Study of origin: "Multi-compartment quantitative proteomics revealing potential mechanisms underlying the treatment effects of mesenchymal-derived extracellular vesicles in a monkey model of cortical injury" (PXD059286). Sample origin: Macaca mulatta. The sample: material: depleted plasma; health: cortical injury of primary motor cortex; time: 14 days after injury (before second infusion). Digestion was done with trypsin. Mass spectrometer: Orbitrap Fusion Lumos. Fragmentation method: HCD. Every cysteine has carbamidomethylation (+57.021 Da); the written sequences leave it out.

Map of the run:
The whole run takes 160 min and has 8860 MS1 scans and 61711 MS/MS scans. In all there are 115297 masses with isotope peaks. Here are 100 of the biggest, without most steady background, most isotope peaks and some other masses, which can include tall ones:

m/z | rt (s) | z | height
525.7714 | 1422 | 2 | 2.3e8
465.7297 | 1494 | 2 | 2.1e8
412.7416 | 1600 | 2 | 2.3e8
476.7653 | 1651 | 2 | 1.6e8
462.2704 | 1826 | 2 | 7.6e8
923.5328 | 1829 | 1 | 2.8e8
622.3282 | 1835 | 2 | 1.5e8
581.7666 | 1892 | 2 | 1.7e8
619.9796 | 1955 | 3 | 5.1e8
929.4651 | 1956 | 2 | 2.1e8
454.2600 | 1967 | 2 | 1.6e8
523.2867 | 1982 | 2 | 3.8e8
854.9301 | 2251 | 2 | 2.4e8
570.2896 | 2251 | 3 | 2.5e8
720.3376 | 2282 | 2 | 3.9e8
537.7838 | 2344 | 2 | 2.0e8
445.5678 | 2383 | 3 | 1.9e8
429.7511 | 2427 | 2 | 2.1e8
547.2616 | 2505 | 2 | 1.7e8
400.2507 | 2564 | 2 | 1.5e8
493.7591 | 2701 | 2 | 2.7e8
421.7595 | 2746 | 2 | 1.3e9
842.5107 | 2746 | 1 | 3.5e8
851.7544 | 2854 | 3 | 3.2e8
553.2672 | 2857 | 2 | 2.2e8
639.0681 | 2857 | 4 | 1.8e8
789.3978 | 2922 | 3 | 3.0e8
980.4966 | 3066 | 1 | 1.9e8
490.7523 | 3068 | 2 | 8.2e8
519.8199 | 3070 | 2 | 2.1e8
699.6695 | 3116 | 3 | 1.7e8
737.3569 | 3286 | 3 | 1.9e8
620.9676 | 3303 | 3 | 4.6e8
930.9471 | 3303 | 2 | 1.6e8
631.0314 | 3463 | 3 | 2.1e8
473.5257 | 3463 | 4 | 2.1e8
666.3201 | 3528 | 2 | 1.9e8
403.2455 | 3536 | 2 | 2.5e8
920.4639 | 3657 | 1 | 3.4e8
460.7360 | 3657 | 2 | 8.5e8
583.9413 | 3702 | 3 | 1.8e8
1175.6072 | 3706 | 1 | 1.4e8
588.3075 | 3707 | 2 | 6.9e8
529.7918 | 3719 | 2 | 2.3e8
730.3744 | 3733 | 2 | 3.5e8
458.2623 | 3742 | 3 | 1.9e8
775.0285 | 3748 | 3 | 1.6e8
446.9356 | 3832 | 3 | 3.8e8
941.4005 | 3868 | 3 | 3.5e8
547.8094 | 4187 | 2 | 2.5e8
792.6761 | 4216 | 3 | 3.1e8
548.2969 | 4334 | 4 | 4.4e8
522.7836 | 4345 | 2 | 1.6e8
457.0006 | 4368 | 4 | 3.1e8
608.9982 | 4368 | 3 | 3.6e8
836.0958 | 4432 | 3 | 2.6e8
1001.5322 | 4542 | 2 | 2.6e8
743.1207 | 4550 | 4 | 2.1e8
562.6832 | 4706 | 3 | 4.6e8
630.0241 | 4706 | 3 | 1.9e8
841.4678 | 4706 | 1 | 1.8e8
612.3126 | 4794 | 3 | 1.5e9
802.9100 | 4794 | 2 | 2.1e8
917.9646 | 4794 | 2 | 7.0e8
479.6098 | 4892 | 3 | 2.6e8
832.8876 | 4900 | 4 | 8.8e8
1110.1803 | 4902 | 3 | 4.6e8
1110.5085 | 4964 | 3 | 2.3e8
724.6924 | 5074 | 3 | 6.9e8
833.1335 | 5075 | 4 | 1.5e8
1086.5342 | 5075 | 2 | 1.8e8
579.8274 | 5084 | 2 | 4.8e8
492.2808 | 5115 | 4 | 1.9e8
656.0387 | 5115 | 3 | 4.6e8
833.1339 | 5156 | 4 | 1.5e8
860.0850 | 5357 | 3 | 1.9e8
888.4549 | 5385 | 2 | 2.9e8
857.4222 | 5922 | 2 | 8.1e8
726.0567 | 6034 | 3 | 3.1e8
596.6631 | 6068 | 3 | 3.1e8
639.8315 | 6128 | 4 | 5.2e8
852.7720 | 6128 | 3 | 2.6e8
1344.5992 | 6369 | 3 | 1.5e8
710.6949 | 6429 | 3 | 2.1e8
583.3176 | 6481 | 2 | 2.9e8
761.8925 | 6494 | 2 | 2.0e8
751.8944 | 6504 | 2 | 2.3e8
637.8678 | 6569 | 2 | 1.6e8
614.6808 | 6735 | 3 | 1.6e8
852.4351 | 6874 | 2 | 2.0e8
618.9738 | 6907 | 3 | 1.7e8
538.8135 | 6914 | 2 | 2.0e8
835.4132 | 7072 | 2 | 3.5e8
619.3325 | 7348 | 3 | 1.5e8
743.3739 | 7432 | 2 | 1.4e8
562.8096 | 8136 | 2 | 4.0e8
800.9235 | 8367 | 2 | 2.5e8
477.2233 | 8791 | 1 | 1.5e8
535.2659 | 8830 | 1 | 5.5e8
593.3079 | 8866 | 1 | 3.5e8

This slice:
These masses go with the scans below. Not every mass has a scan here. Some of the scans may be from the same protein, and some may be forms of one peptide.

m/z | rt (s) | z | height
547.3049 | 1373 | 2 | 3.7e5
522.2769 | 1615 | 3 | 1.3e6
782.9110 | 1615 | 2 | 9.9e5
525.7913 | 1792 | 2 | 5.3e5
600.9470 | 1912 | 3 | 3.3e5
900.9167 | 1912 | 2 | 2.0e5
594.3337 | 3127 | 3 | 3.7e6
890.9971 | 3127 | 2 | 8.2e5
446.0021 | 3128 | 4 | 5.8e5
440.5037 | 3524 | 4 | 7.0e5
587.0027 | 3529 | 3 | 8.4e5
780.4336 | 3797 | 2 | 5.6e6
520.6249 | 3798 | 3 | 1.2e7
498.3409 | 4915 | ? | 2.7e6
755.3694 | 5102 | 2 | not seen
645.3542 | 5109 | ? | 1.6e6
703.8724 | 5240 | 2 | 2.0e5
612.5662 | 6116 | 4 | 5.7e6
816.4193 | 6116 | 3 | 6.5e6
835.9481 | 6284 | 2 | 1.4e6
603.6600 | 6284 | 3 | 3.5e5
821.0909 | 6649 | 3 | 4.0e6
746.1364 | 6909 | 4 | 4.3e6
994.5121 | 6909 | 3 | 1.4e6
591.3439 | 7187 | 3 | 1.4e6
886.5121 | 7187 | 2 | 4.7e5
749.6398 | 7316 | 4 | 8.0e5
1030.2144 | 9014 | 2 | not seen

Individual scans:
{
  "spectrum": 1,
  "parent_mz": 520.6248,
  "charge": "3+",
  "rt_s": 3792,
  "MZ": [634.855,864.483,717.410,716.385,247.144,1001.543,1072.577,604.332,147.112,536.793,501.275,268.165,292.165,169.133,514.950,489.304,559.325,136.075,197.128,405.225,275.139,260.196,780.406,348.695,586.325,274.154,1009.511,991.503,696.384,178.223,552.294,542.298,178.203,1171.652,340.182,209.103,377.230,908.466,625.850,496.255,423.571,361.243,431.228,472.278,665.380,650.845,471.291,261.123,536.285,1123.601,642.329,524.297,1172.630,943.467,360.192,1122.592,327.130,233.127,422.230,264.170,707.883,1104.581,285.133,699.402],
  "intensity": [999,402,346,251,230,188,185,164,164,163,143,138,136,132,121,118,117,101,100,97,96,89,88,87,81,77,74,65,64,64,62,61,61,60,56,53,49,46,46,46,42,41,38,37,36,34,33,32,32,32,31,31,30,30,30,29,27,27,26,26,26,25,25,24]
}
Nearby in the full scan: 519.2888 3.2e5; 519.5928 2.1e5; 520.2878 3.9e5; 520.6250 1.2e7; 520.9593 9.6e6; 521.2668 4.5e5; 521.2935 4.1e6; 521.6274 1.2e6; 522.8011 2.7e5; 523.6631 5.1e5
ID: KYPVAHFIDQTLK [0.99]
From: Plasma protease C1 inhibitor (SERPING1, F7F4G6)
Identified fragments: 136.075 -> imm(Y), 147.112 -> y1, 169.133 -> internal PV-CO, 197.128 -> internal PV, 209.103 -> internal AH, 233.127 -> internal YP-CO, 260.196 -> y2, 261.123 -> internal YP, 264.170 -> a2, 268.165 -> internal PVA, 274.154 -> b2-H2O, 275.139 -> b2-NH3, 285.133 -> internal HF, 292.165 -> b2, 340.182 -> b6-NH3^2, 348.695 -> b6^2, 360.192 -> internal YPV, 361.243 -> y3, 405.225 -> internal PVAH, 422.230 -> b7^2, 423.571 -> y11^3, 431.228 -> internal YPVA, 471.291 -> y4-H2O, 472.278 -> y4-NH3, 489.304 -> y4, 501.275 -> y8^2, 514.950 -> p-NH3^3, 536.285 -> b9^2, 536.793 -> y9^2, 542.298 -> b5-NH3, 552.294 -> internal PVAHF, 559.325 -> b5, 586.325 -> y10^2, 604.332 -> y5, 625.850 -> y11-H2O^2, 634.855 -> y11^2, 642.329 -> b11-NH3^2, 650.845 -> b11^2, 665.380 -> internal PVAHFI, 696.384 -> b6, 699.402 -> y6-H2O, 716.385 -> y12^2, 717.410 -> y6, 864.483 -> y7, 1001.543 -> y8, 1072.577 -> y9, 1171.652 -> y10

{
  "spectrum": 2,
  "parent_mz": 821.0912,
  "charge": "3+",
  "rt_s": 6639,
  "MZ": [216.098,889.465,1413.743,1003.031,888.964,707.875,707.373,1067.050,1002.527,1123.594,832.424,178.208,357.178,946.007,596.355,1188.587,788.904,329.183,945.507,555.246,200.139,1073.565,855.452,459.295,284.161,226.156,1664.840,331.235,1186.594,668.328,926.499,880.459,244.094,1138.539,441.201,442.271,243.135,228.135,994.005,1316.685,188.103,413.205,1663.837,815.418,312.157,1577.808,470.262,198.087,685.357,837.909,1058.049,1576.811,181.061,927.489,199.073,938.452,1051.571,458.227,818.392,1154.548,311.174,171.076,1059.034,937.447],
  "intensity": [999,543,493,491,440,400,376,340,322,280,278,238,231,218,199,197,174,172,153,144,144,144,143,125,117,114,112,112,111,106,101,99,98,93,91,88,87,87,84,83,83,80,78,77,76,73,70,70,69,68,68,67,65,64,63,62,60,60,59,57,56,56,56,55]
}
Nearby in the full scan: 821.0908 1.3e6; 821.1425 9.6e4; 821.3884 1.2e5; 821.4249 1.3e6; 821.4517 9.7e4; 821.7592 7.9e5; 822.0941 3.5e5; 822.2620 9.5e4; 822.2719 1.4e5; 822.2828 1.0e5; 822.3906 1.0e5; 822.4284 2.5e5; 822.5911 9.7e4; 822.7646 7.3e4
ID: unassigned

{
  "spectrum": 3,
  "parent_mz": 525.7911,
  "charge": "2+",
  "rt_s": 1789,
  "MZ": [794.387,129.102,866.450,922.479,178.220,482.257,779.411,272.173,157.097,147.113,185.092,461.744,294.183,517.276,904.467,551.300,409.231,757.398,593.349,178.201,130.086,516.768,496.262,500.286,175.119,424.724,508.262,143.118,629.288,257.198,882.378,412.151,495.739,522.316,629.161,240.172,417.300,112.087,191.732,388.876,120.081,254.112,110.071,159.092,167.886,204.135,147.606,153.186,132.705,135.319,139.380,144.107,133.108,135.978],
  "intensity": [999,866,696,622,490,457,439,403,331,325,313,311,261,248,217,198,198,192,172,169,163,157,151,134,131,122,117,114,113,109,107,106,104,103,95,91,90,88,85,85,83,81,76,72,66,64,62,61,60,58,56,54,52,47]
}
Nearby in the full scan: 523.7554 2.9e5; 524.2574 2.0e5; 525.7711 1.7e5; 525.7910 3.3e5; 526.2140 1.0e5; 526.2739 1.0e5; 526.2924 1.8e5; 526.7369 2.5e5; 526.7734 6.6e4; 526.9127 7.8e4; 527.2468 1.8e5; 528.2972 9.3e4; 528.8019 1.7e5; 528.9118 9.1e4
ID: KKGADAWFK [0.99]
From: Protein S100 (S100A8, F6QJD8)
Identified fragments: 120.081 -> imm(F), 129.102 -> y1-H2O, 130.086 -> y1-NH3, 147.113 -> y1, 159.092 -> imm(W), 240.172 -> b2-NH3, 257.198 -> b2, 294.183 -> y2, 461.744 -> y8^2, 500.286 -> b5, 517.276 -> p-NH3^2, 551.300 -> y4, 757.398 -> b7, 794.387 -> y7, 904.467 -> b8, 922.479 -> y8

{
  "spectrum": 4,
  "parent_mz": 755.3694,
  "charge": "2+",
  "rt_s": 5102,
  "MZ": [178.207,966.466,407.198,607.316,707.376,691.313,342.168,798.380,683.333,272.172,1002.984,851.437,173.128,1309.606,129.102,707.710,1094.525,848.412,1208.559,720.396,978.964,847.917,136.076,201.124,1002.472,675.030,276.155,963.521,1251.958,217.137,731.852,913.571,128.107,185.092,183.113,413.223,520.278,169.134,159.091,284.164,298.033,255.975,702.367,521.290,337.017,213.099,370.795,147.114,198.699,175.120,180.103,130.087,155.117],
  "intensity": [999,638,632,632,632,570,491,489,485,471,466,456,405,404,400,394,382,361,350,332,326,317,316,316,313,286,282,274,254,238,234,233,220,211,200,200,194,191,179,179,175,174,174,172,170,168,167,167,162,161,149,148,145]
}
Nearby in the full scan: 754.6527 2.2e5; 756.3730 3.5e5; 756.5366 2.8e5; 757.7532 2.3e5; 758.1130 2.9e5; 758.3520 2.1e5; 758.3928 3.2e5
ID: VTTNQDMLSIMEK [0.99]
From: Plasma protease C1 inhibitor (SERPING1, F7F4G6)
Identified fragments: 129.102 -> y1-H2O, 130.087 -> y1-NH3, 147.114 -> y1, 173.128 -> a2, 183.113 -> b2-H2O, 201.124 -> b2, 276.155 -> y2, 284.164 -> b3-H2O, 407.198 -> y3, 520.278 -> y4, 607.316 -> y5, 720.396 -> y6, 851.437 -> y7, 966.466 -> y8, 1094.525 -> y9, 1208.559 -> y10, 1309.606 -> y11

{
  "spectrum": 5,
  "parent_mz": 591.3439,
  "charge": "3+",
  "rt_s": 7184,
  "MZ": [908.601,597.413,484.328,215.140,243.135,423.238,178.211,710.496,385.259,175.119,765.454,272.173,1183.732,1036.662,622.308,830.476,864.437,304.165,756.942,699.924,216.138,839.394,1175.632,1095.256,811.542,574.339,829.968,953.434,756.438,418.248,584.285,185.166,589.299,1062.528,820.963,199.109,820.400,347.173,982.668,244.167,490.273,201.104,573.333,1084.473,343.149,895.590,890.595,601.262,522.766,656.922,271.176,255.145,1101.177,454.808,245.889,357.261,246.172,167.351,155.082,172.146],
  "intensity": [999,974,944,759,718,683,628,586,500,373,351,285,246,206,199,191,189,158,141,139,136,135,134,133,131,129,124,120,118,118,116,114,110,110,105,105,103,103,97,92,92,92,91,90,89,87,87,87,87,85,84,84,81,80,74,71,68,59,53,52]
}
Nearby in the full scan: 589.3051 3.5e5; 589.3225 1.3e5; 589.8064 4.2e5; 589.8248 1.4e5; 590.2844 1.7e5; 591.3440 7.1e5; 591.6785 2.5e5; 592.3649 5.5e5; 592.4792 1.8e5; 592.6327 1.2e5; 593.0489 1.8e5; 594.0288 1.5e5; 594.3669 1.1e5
ID: LEMSKFQPTLLVLPR [0.99]
From: Plasma protease C1 inhibitor (SERPING1, F7F4G6)
Identified fragments: 175.119 -> y1, 199.109 -> internal PT, 215.140 -> a2, 216.138 -> internal SK, 243.135 -> b2, 255.145 -> y2-NH3, 272.173 -> y2, 385.259 -> y3, 454.808 -> y8^2, 484.328 -> y4, 522.766 -> b9-H2O^2, 589.299 -> b5, 597.413 -> y5, 699.924 -> y12^2, 710.496 -> y6, 756.438 -> y13-H2O^2, 756.942 -> y13-NH3^2, 765.454 -> y13^2, 811.542 -> y7, 820.963 -> y14-H2O^2, 829.968 -> y14^2, 830.476 -> y14^2 M+1, 864.437 -> b7, 890.595 -> y8-H2O, 908.601 -> y8, 1036.662 -> y9, 1062.528 -> b9, 1175.632 -> b10, 1183.732 -> y10

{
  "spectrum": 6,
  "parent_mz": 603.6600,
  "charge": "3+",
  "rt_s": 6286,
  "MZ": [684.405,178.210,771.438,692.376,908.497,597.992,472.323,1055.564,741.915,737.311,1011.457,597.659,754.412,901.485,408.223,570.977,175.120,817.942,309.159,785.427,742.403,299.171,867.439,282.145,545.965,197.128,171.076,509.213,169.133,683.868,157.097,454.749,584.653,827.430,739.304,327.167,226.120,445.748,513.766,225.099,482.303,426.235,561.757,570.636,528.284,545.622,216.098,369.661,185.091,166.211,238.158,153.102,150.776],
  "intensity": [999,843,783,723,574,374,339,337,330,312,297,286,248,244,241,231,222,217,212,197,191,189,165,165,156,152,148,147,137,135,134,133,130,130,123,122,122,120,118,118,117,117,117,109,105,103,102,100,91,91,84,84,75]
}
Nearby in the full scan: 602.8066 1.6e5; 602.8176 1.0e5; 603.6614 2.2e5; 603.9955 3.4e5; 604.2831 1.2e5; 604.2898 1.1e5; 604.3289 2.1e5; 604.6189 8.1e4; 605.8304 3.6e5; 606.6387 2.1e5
ID: GVT(-18.01)SVSQIFHSPDLAIR [0.80]; alternatively GVTS(-18.01)VSQIFHSPDLAIR [0.05]
Localization is not certain.
From: Plasma protease C1 inhibitor (SERPING1, F7F4G6)
Identified fragments for the leading candidate: 157.097 -> b2, 171.076 -> internal T(-18.01)S, 175.120 -> y1, 185.091 -> internal SP, 216.098 -> internal SQ, 225.099 -> internal HS, 299.171 -> a4, 309.159 -> b4-H2O, 327.167 -> b4, 408.223 -> b5-H2O, 426.235 -> b5, 445.748 -> y8-H2O^2, 454.749 -> y8^2, 472.323 -> y4, 528.284 -> y9^2, 584.653 -> y16^3, 597.659 -> p-H2O^3, 597.992 -> p-NH3^3, 683.868 -> y12-NH3^2, 684.405 -> y6, 692.376 -> y12^2, 741.915 -> y13^2, 754.412 -> b8, 771.438 -> y7, 785.427 -> y14^2, 817.942 -> b16^2, 901.485 -> b9, 908.497 -> y8, 1055.564 -> y9

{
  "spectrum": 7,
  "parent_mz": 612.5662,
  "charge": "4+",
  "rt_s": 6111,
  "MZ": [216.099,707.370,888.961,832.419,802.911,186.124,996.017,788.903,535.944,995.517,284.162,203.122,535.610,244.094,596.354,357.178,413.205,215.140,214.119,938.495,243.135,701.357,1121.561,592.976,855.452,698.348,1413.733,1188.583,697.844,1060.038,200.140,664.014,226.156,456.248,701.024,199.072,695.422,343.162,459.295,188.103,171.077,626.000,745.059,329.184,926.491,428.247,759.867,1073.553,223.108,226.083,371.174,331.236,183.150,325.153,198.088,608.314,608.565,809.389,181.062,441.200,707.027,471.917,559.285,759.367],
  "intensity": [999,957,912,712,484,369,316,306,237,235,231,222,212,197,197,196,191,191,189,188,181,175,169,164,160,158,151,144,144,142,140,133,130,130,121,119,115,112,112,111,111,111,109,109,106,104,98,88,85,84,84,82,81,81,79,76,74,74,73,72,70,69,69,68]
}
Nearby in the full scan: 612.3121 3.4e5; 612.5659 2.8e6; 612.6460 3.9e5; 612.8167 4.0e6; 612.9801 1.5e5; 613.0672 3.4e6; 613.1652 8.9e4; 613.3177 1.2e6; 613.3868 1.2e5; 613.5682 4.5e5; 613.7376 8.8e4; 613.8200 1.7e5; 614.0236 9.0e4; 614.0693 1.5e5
ID: TNLENVLSYPKDFACVHQALK [0.99]
From: Plasma protease C1 inhibitor (SERPING1, F7F4G6)
Identified fragments: 186.124 -> internal NV-CO, 188.103 -> a2, 198.088 -> b2-H2O, 199.072 -> b2-NH3, 214.119 -> internal NV, 215.140 -> internal LE-CO, 216.099 -> b2, 226.083 -> internal EN-H2O, 226.156 -> internal PK, 243.135 -> internal LE, 244.094 -> internal EN, 325.153 -> internal ENV-H2O, 329.184 -> b3, 331.236 -> y3, 343.162 -> internal ENV, 357.178 -> internal NLE, 441.200 -> b4-NH3, 456.248 -> internal LENV, 459.295 -> y4, 471.917 -> y12^3, 559.285 -> internal PKDFA, 592.976 -> y15^3, 596.354 -> y5, 608.314 -> p-NH3^4, 608.565 -> p-NH3^4 M+1, 626.000 -> y16^3, 664.014 -> y17^3, 695.422 -> y6, 707.027 -> y18^3, 707.370 -> y12^2, 788.903 -> y13^2, 832.419 -> y14^2, 855.452 -> y7, 888.961 -> y15^2, 926.491 -> y8, 938.495 -> y16^2, 995.517 -> y17^2, 996.017 -> y17^2 M+1, 1060.038 -> y18^2, 1073.553 -> y9, 1188.583 -> y10, 1413.733 -> y12

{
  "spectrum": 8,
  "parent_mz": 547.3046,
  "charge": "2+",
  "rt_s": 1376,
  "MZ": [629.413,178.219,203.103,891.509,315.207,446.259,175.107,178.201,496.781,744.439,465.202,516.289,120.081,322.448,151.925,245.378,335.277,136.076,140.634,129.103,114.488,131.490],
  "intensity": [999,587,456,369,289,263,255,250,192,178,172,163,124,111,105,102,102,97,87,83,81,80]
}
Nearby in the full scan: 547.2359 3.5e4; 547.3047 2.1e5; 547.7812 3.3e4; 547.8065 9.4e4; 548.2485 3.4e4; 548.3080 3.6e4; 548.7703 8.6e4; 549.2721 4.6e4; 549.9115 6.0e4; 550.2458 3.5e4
ID: TTFDPKKTR [0.99]
From: Plasma protease C1 inhibitor (SERPING1, F7F4G6)
Identified fragments: 120.081 -> imm(F), 175.107 -> a2, 203.103 -> b2, 315.207 -> y5^2, 446.259 -> y7^2, 465.202 -> b4, 496.781 -> y8^2, 629.413 -> y5, 744.439 -> y6, 891.509 -> y7

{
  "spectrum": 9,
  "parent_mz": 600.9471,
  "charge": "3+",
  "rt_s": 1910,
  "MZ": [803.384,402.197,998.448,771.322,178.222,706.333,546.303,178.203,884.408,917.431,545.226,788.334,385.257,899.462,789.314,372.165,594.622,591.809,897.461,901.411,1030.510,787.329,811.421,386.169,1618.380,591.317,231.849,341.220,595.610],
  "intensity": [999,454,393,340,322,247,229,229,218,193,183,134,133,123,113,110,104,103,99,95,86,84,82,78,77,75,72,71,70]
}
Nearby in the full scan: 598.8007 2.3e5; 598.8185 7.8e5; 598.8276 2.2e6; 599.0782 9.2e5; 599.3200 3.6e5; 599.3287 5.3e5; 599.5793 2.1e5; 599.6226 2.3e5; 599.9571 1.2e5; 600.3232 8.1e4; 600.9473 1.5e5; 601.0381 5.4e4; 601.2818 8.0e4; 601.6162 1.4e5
ID: NCRNPELNPCSVNAR [0.90]
From: Thrombospondin-4 (THBS4, A0A1D5Q9V7)
Identified fragments: 386.169 -> b6^2, 402.197 -> y7^2, 545.226 -> b4, 546.303 -> y5, 706.333 -> y6, 771.322 -> b6, 803.384 -> y7, 884.408 -> b7, 917.431 -> y8, 998.448 -> b8, 1030.510 -> y9

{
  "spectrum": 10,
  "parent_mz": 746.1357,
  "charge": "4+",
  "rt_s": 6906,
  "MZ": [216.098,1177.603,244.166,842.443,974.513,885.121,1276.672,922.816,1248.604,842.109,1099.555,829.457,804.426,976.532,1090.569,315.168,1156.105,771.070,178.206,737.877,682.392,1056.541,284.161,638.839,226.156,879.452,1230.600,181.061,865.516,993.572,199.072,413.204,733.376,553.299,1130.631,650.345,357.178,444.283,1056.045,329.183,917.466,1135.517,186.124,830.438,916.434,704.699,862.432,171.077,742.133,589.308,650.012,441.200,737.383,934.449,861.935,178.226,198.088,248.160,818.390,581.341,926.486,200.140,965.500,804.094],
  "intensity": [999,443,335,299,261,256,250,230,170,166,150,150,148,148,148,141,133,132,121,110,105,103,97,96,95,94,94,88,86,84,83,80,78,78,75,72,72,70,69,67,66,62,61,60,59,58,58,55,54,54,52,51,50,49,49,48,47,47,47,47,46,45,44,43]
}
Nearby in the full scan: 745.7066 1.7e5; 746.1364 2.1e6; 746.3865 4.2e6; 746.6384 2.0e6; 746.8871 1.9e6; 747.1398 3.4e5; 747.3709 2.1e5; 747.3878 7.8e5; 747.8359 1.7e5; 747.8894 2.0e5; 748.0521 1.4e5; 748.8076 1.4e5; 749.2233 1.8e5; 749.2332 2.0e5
Against scan 7, the neutral mass is about 534.28 Da heavier. Shared peaks include that scan's b2 and b3. Moved by the same mass, divided by the ion's charge: that scan's y3 to 865.516 (y8 here), y4 to 993.572 (y9 here), y5 to 1130.631 (y10 here), y12^2 to 974.513 (y17^2 here), y12^3 to 650.012 (y17^3 here).
ID: TNLENVLSYPKDFACVHQALKGFTTK [0.99]
From: Plasma protease C1 inhibitor (SERPING1, F7F4G6)
Identified fragments: 186.124 -> internal KG, 198.088 -> b2-H2O, 199.072 -> b2-NH3, 216.098 -> b2, 226.156 -> internal PK, 248.160 -> y2, 329.183 -> b3, 357.178 -> internal NLE, 441.200 -> b4-NH3, 553.299 -> y5, 650.012 -> y17^3, 650.345 -> y17^3 M+1, 733.376 -> y19^3, 771.070 -> y20^3, 804.094 -> y21^3, 804.426 -> y14^2, 842.109 -> y22^3, 842.443 -> y22^3 M+1, 861.935 -> y15^2, 862.432 -> y15^2 M+1, 865.516 -> y8, 885.121 -> y23^3, 917.466 -> y16-NH3^2, 922.816 -> y24^3, 965.500 -> y17-H2O^2, 974.513 -> y17^2, 993.572 -> y9, 1056.045 -> y18^2, 1056.541 -> y18^2 M+1, 1099.555 -> y19^2, 1130.631 -> y10, 1156.105 -> y20^2

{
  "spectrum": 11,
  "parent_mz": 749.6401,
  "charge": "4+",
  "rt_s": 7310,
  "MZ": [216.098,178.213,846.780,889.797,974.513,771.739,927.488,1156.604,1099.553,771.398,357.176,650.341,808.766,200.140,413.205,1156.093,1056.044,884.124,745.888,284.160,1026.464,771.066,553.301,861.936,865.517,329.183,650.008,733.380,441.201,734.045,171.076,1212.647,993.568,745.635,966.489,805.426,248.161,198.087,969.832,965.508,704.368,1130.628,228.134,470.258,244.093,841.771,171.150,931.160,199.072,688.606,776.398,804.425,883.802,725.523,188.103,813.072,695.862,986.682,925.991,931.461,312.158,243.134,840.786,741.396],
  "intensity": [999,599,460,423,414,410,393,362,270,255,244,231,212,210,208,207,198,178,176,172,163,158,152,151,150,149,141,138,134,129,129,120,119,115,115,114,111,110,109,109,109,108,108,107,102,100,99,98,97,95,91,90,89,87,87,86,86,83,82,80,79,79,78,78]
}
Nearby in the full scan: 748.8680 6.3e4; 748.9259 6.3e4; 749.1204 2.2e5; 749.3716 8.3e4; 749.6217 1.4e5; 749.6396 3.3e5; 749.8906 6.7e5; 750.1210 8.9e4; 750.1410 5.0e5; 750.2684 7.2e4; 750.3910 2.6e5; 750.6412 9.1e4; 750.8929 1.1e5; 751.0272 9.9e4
ID: no confident match

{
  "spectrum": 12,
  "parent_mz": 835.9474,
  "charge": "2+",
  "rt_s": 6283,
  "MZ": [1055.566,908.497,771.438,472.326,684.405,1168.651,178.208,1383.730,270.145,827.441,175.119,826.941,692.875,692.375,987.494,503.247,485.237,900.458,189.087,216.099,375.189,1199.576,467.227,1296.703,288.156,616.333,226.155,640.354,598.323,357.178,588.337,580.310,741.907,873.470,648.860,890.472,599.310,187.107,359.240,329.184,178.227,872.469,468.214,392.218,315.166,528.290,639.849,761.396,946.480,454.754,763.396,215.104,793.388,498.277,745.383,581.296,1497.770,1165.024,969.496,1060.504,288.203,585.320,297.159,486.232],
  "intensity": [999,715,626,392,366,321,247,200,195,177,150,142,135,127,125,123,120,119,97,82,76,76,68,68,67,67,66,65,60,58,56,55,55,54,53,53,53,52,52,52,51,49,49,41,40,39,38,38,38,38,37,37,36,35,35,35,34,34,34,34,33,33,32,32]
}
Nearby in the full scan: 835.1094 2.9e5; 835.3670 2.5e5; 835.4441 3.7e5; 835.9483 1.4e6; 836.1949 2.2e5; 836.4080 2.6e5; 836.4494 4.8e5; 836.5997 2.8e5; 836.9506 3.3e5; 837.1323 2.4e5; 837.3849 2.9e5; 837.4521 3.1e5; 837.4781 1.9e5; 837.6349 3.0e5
ID: TSVSQIFHSPDLAIR [0.99]
From: Plasma protease C1 inhibitor (SERPING1, F7F4G6)
Identified fragments: 175.119 -> y1, 187.107 -> internal SV, 189.087 -> b2, 216.099 -> internal SQ, 270.145 -> b3-H2O, 288.156 -> b3, 288.203 -> y2, 297.159 -> internal VSQ-H2O, 315.166 -> internal VSQ, 329.184 -> internal SQI, 357.178 -> b4-H2O, 359.240 -> y3, 375.189 -> b4, 454.754 -> y8^2, 472.326 -> y4, 485.237 -> b5-H2O, 503.247 -> b5, 528.290 -> y9^2, 588.337 -> a6, 598.323 -> b6-H2O, 599.310 -> b6-NH3, 616.333 -> b6, 639.849 -> y11-H2O^2, 640.354 -> y11-NH3^2, 648.860 -> y11^2, 684.405 -> y6, 692.375 -> y12^2, 692.875 -> y12^2 M+1, 741.907 -> y13^2, 745.383 -> b7-H2O, 763.396 -> b7, 771.438 -> y7, 826.941 -> p-H2O^2, 827.441 -> p-NH3^2, 872.469 -> a8, 873.470 -> a8 M+1, 900.458 -> b8, 908.497 -> y8, 987.494 -> b9, 1055.566 -> y9, 1168.651 -> y10, 1199.576 -> b11, 1296.703 -> y11, 1383.730 -> y12

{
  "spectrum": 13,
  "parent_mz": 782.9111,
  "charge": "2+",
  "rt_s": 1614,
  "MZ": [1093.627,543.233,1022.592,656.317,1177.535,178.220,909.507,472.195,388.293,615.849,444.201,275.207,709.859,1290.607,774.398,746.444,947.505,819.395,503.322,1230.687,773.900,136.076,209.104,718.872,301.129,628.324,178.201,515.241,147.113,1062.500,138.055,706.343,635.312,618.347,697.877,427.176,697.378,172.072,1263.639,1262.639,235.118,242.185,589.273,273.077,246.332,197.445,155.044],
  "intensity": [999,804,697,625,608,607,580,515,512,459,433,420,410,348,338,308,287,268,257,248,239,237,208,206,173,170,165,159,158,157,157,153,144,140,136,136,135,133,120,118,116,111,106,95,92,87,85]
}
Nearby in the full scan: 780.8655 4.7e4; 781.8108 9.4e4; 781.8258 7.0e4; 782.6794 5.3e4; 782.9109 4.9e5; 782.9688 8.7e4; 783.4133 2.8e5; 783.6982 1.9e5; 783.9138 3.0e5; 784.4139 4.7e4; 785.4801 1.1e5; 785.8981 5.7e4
ID: GNYHAIYKDDLKK [0.99]
From: Protein S100 (S100A8, F6QJD8)
Identified fragments: 136.076 -> imm(Y), 147.113 -> y1, 155.044 -> b2-NH3, 172.072 -> b2, 209.104 -> internal HA, 242.185 -> internal LK, 275.207 -> y2, 301.129 -> internal YH, 388.293 -> y3, 444.201 -> a4, 472.195 -> b4, 503.322 -> y4, 515.241 -> a5, 543.233 -> b5, 589.273 -> b10^2, 615.849 -> y10^2, 618.347 -> y5, 628.324 -> a6, 656.317 -> b6, 697.378 -> y11^2, 697.877 -> y11^2 M+1, 709.859 -> b12^2, 746.444 -> y6, 773.900 -> p-H2O^2, 774.398 -> p-NH3^2, 909.507 -> y7, 1022.592 -> y8, 1062.500 -> b9, 1093.627 -> y9, 1177.535 -> b10, 1230.687 -> y10, 1290.607 -> b11

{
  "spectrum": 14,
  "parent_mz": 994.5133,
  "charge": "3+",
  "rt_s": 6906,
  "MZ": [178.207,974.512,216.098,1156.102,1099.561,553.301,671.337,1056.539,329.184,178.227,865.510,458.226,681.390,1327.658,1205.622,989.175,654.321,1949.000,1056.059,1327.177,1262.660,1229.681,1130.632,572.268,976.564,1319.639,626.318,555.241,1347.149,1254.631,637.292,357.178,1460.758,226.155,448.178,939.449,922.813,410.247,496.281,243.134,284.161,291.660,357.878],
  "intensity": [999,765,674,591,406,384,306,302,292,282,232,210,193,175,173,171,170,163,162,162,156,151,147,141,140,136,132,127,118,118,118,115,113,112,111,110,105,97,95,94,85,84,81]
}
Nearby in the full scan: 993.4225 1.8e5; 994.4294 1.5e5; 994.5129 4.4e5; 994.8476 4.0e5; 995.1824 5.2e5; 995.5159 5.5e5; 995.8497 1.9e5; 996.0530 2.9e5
The same neutral mass as scan 10, at another charge and at about the same time. Recurring here: that scan's y5, y8, y10, y17^2, y18^2, y19^2, y20^2 and y24^3.
ID: TNLENVLSYPKDFACVHQALKGFTTK [0.99]
From: Plasma protease C1 inhibitor (SERPING1, F7F4G6)
Identified fragments: 216.098 -> b2, 226.155 -> internal PK, 243.134 -> internal LE, 329.184 -> b3, 357.178 -> internal NLE, 458.226 -> b4, 496.281 -> y4, 553.301 -> y5, 555.241 -> b5-NH3, 572.268 -> b5, 654.321 -> b6-NH3, 671.337 -> b6, 681.390 -> y6, 865.510 -> y8, 922.813 -> y24^3, 974.512 -> y17^2, 976.564 -> y9-NH3, 1056.059 -> y18^2, 1099.561 -> y19^2, 1130.632 -> y10, 1156.102 -> y20^2, 1205.622 -> y21^2, 1262.660 -> y22^2, 1327.177 -> y23^2, 1460.758 -> y13

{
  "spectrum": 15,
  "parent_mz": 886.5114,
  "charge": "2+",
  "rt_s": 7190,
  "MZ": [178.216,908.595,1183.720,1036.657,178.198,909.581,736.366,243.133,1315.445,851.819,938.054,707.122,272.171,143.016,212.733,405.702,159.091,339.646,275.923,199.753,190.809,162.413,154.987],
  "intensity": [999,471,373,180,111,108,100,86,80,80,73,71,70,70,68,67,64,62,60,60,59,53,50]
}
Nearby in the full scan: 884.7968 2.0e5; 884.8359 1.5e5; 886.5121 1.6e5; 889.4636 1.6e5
Same neutral mass as scan 5, at another charge and at about the same time. Recurring here: that scan's b2, y2, y8, y9 and y10.
ID: LEMSKFQPTLLVLPR [0.90]
From: Plasma protease C1 inhibitor (SERPING1, F7F4G6)
Identified fragments: 243.133 -> b2, 272.171 -> y2, 736.366 -> b6, 908.595 -> y8, 1036.657 -> y9, 1183.720 -> y10

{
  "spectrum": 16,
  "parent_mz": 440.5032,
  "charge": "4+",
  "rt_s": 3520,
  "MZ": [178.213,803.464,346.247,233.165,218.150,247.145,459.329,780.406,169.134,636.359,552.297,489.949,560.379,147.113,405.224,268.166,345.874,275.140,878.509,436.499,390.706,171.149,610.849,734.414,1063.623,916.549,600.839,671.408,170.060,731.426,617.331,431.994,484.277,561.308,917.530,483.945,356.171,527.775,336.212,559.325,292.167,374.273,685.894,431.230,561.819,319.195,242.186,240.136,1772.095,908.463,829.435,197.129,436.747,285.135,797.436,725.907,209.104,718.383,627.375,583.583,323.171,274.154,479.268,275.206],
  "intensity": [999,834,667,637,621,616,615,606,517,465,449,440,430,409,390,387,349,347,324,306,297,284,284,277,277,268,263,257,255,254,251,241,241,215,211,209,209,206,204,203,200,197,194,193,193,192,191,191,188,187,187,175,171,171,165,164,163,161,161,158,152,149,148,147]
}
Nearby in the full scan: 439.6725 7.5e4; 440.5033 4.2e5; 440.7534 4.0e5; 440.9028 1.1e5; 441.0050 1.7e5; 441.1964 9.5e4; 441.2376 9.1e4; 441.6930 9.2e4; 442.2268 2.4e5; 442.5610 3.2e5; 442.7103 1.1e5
Compared with scan 1, this peptide measures about 199.13 Da heavier. Recurring here: that scan's b2, b5 and y1. Shifted by that mass: that scan's y2 to 459.329 (y4 here), y3 to 560.379 (y5 here), y5 to 803.464 (y7 here), y6 to 916.549 (y8 here), y7 to 1063.623 (y9 here).
ID: KYPVAHFIDQTLKAK [0.99]
From: Plasma protease C1 inhibitor (SERPING1, F7F4G6)
Identified fragments: 147.113 -> y1, 218.150 -> y2, 268.166 -> internal PVA, 274.154 -> b2-H2O, 275.140 -> b2-NH3, 292.167 -> b2, 336.212 -> y6-NH3^2, 346.247 -> y3, 356.171 -> internal AHF, 405.224 -> internal PVAH, 431.230 -> internal YPVA, 459.329 -> y4, 489.949 -> y13^3, 527.775 -> b9-NH3^2, 552.297 -> internal PVAHF, 559.325 -> b5, 560.379 -> y5, 600.839 -> y10^2, 636.359 -> y11^2, 671.408 -> y6-NH3, 685.894 -> y12^2, 725.907 -> y13-NH3^2, 734.414 -> y13^2, 803.464 -> y7, 916.549 -> y8, 1063.623 -> y9

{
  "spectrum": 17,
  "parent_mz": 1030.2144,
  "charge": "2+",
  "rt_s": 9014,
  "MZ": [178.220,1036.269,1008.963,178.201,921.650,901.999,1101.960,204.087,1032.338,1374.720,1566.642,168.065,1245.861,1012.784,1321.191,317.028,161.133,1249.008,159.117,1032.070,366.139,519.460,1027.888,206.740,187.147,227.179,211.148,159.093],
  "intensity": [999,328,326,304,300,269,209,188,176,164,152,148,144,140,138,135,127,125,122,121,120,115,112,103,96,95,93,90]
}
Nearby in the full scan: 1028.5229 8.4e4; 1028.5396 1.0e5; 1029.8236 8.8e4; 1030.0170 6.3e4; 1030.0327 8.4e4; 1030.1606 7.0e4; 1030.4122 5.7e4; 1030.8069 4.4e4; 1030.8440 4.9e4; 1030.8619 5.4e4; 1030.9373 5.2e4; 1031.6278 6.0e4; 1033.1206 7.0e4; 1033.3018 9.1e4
ID: none found

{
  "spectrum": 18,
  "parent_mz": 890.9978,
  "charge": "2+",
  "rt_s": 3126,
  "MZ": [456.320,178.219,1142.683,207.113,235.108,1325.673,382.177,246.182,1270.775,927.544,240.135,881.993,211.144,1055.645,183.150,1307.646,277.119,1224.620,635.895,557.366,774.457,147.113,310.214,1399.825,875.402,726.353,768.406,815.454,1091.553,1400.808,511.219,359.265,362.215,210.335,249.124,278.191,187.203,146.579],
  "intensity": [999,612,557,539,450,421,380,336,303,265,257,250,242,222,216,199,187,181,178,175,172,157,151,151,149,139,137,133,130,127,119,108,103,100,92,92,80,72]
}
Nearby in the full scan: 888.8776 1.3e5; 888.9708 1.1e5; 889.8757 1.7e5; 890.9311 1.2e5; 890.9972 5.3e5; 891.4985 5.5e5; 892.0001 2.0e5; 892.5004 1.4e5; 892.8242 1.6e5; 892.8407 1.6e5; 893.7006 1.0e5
ID: AYFEKSKEQLTPLVK [0.99]
From: Apolipoprotein A-II (APOA2, P02653)
Identified fragments: 147.113 -> y1, 183.150 -> internal PL-CO, 207.113 -> a2, 211.144 -> internal PL, 235.108 -> b2, 246.182 -> y2, 249.124 -> internal FE-CO, 277.119 -> internal FE, 310.214 -> internal PLV, 359.265 -> y3, 382.177 -> b3, 456.320 -> y4, 511.219 -> b4, 557.366 -> y5, 635.895 -> y11^2, 726.353 -> b6, 768.406 -> b13^2, 881.993 -> p-H2O^2, 927.544 -> y8, 1055.645 -> y9, 1142.683 -> y10, 1224.620 -> b10, 1270.775 -> y11, 1325.673 -> b11, 1399.825 -> y12

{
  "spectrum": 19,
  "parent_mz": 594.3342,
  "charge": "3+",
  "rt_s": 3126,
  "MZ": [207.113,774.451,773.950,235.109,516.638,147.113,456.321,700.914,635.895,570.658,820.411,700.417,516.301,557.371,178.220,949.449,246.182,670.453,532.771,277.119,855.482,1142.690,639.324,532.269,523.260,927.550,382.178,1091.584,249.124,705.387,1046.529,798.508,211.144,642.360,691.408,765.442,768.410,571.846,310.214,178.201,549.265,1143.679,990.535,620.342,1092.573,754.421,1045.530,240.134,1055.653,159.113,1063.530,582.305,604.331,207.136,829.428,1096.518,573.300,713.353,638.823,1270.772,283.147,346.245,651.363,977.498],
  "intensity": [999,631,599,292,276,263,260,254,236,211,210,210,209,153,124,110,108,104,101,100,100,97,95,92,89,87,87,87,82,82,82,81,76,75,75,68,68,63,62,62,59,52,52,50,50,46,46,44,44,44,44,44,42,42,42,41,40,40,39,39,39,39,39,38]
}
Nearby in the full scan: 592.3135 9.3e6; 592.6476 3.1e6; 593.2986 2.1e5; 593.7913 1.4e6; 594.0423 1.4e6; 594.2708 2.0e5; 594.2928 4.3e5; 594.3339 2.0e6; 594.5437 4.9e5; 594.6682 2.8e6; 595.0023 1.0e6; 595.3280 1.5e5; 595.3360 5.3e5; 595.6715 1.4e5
The same neutral mass as scan 18, in a different charge state and at about the same time. The peaks in common include that scan's y2, y4, y5, y8, y9, y10, y11 and y11^2.
ID: AYFEKSKEQLTPLVK [0.99]
From: Apolipoprotein A-II (APOA2, P02653)
Identified fragments: 147.113 -> y1, 207.113 -> a2, 211.144 -> internal PL, 235.109 -> b2, 246.182 -> y2, 249.124 -> internal FE-CO, 277.119 -> internal FE, 310.214 -> internal PLV, 382.178 -> b3, 456.321 -> y4, 516.301 -> y13^3, 516.638 -> y13^3 M+1, 557.371 -> y5, 570.658 -> y14^3, 571.846 -> y10^2, 635.895 -> y11^2, 639.324 -> b5, 670.453 -> y6, 691.408 -> y12-H2O^2, 700.417 -> y12^2, 700.914 -> y12^2 M+1, 765.442 -> y13-NH3^2, 768.410 -> b13^2, 773.950 -> y13^2, 774.451 -> y13^2 M+1, 798.508 -> y7, 855.482 -> y14^2, 927.550 -> y8, 1055.653 -> y9, 1142.690 -> y10, 1270.772 -> y11
Another precursor seems to contribute: KLYHSEAFSVNFEDTEEAKK (4+, m/z 593.79): 346.245 -> y3, 604.331 -> y5, 820.411 -> y7, 829.428 -> b7, 949.449 -> y8, 1063.530 -> b9, 1096.518 -> y9

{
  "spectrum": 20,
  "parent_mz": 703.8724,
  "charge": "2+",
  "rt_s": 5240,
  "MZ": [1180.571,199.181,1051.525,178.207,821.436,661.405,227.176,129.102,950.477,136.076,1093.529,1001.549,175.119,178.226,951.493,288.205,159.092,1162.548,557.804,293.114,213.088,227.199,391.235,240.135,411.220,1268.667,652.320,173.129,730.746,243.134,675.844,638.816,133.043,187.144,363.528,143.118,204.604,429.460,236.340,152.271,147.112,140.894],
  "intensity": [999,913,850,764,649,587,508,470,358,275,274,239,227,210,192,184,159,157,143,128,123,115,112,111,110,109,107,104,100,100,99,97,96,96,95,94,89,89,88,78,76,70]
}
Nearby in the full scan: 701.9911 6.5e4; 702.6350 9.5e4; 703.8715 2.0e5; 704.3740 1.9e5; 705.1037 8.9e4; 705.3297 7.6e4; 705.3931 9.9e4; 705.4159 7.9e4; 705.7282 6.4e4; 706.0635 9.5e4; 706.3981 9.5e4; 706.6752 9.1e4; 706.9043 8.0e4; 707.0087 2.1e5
ID: LLETECPLYIR [0.99]
From: Protein S100 (S100A8, F6QJD8)
Identified fragments: 133.043 -> imm(C(cam)), 136.076 -> imm(Y), 175.119 -> y1, 199.181 -> a2, 227.176 -> b2, 243.134 -> internal LE, 288.205 -> y2, 411.220 -> y6^2, 638.816 -> y10-NH3^2, 661.405 -> y5, 821.436 -> y6, 950.477 -> y7, 1051.525 -> y8, 1162.548 -> y9-H2O, 1180.571 -> y9

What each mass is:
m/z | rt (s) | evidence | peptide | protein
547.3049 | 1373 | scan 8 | TTFDPKKTR | SERPING1
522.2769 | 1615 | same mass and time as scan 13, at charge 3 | GNYHAIYKDDLKK | S100A8
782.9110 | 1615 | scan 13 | GNYHAIYKDDLKK | S100A8
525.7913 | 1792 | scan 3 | KKGADAWFK | S100A8
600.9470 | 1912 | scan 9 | NCRNPELNPCSVNAR | THBS4
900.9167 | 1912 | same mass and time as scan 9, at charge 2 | NCRNPELNPCSVNAR | THBS4
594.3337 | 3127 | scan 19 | AYFEKSKEQLTPLVK | APOA2
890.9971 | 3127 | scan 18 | AYFEKSKEQLTPLVK | APOA2
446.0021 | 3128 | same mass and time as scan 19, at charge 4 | AYFEKSKEQLTPLVK | APOA2
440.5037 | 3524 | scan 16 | KYPVAHFIDQTLKAK | SERPING1
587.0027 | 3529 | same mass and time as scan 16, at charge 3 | KYPVAHFIDQTLKAK | SERPING1
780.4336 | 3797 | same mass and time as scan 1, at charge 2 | KYPVAHFIDQTLK | SERPING1
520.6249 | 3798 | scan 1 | KYPVAHFIDQTLK | SERPING1
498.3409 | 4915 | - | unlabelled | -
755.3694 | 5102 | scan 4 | VTTNQDMLSIMEK | SERPING1
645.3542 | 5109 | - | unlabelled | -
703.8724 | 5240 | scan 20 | LLETECPLYIR | S100A8
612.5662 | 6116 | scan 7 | TNLENVLSYPKDFACVHQALK | SERPING1
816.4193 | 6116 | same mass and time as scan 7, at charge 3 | TNLENVLSYPKDFACVHQALK | SERPING1
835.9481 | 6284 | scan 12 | TSVSQIFHSPDLAIR | SERPING1
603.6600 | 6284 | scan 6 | GVT(-18.01)SVSQIFHSPDLAIR (site uncertain) | SERPING1
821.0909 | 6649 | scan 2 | unlabelled | -
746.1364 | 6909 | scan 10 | TNLENVLSYPKDFACVHQALKGFTTK | SERPING1
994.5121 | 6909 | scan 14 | TNLENVLSYPKDFACVHQALKGFTTK | SERPING1
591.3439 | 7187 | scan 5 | LEMSKFQPTLLVLPR | SERPING1
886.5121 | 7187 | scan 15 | LEMSKFQPTLLVLPR | SERPING1
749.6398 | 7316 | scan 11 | unlabelled | -
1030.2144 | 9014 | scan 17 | unlabelled | -

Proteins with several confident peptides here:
- Scans 1, 4, 5, 6, 7, 8, 10, 12, 14, 15 and 16: 9 peptides of Plasma protease C1 inhibitor (SERPING1, F7F4G6). These scans cover residues 318-360, 428-436, 456-470, 513-527 and 530-542 of its 627 residues.
- Scans 3, 13 and 20: 3 peptides of Protein S100 (S100A8, F6QJD8). These scans cover residues 24-56 of its 93 residues.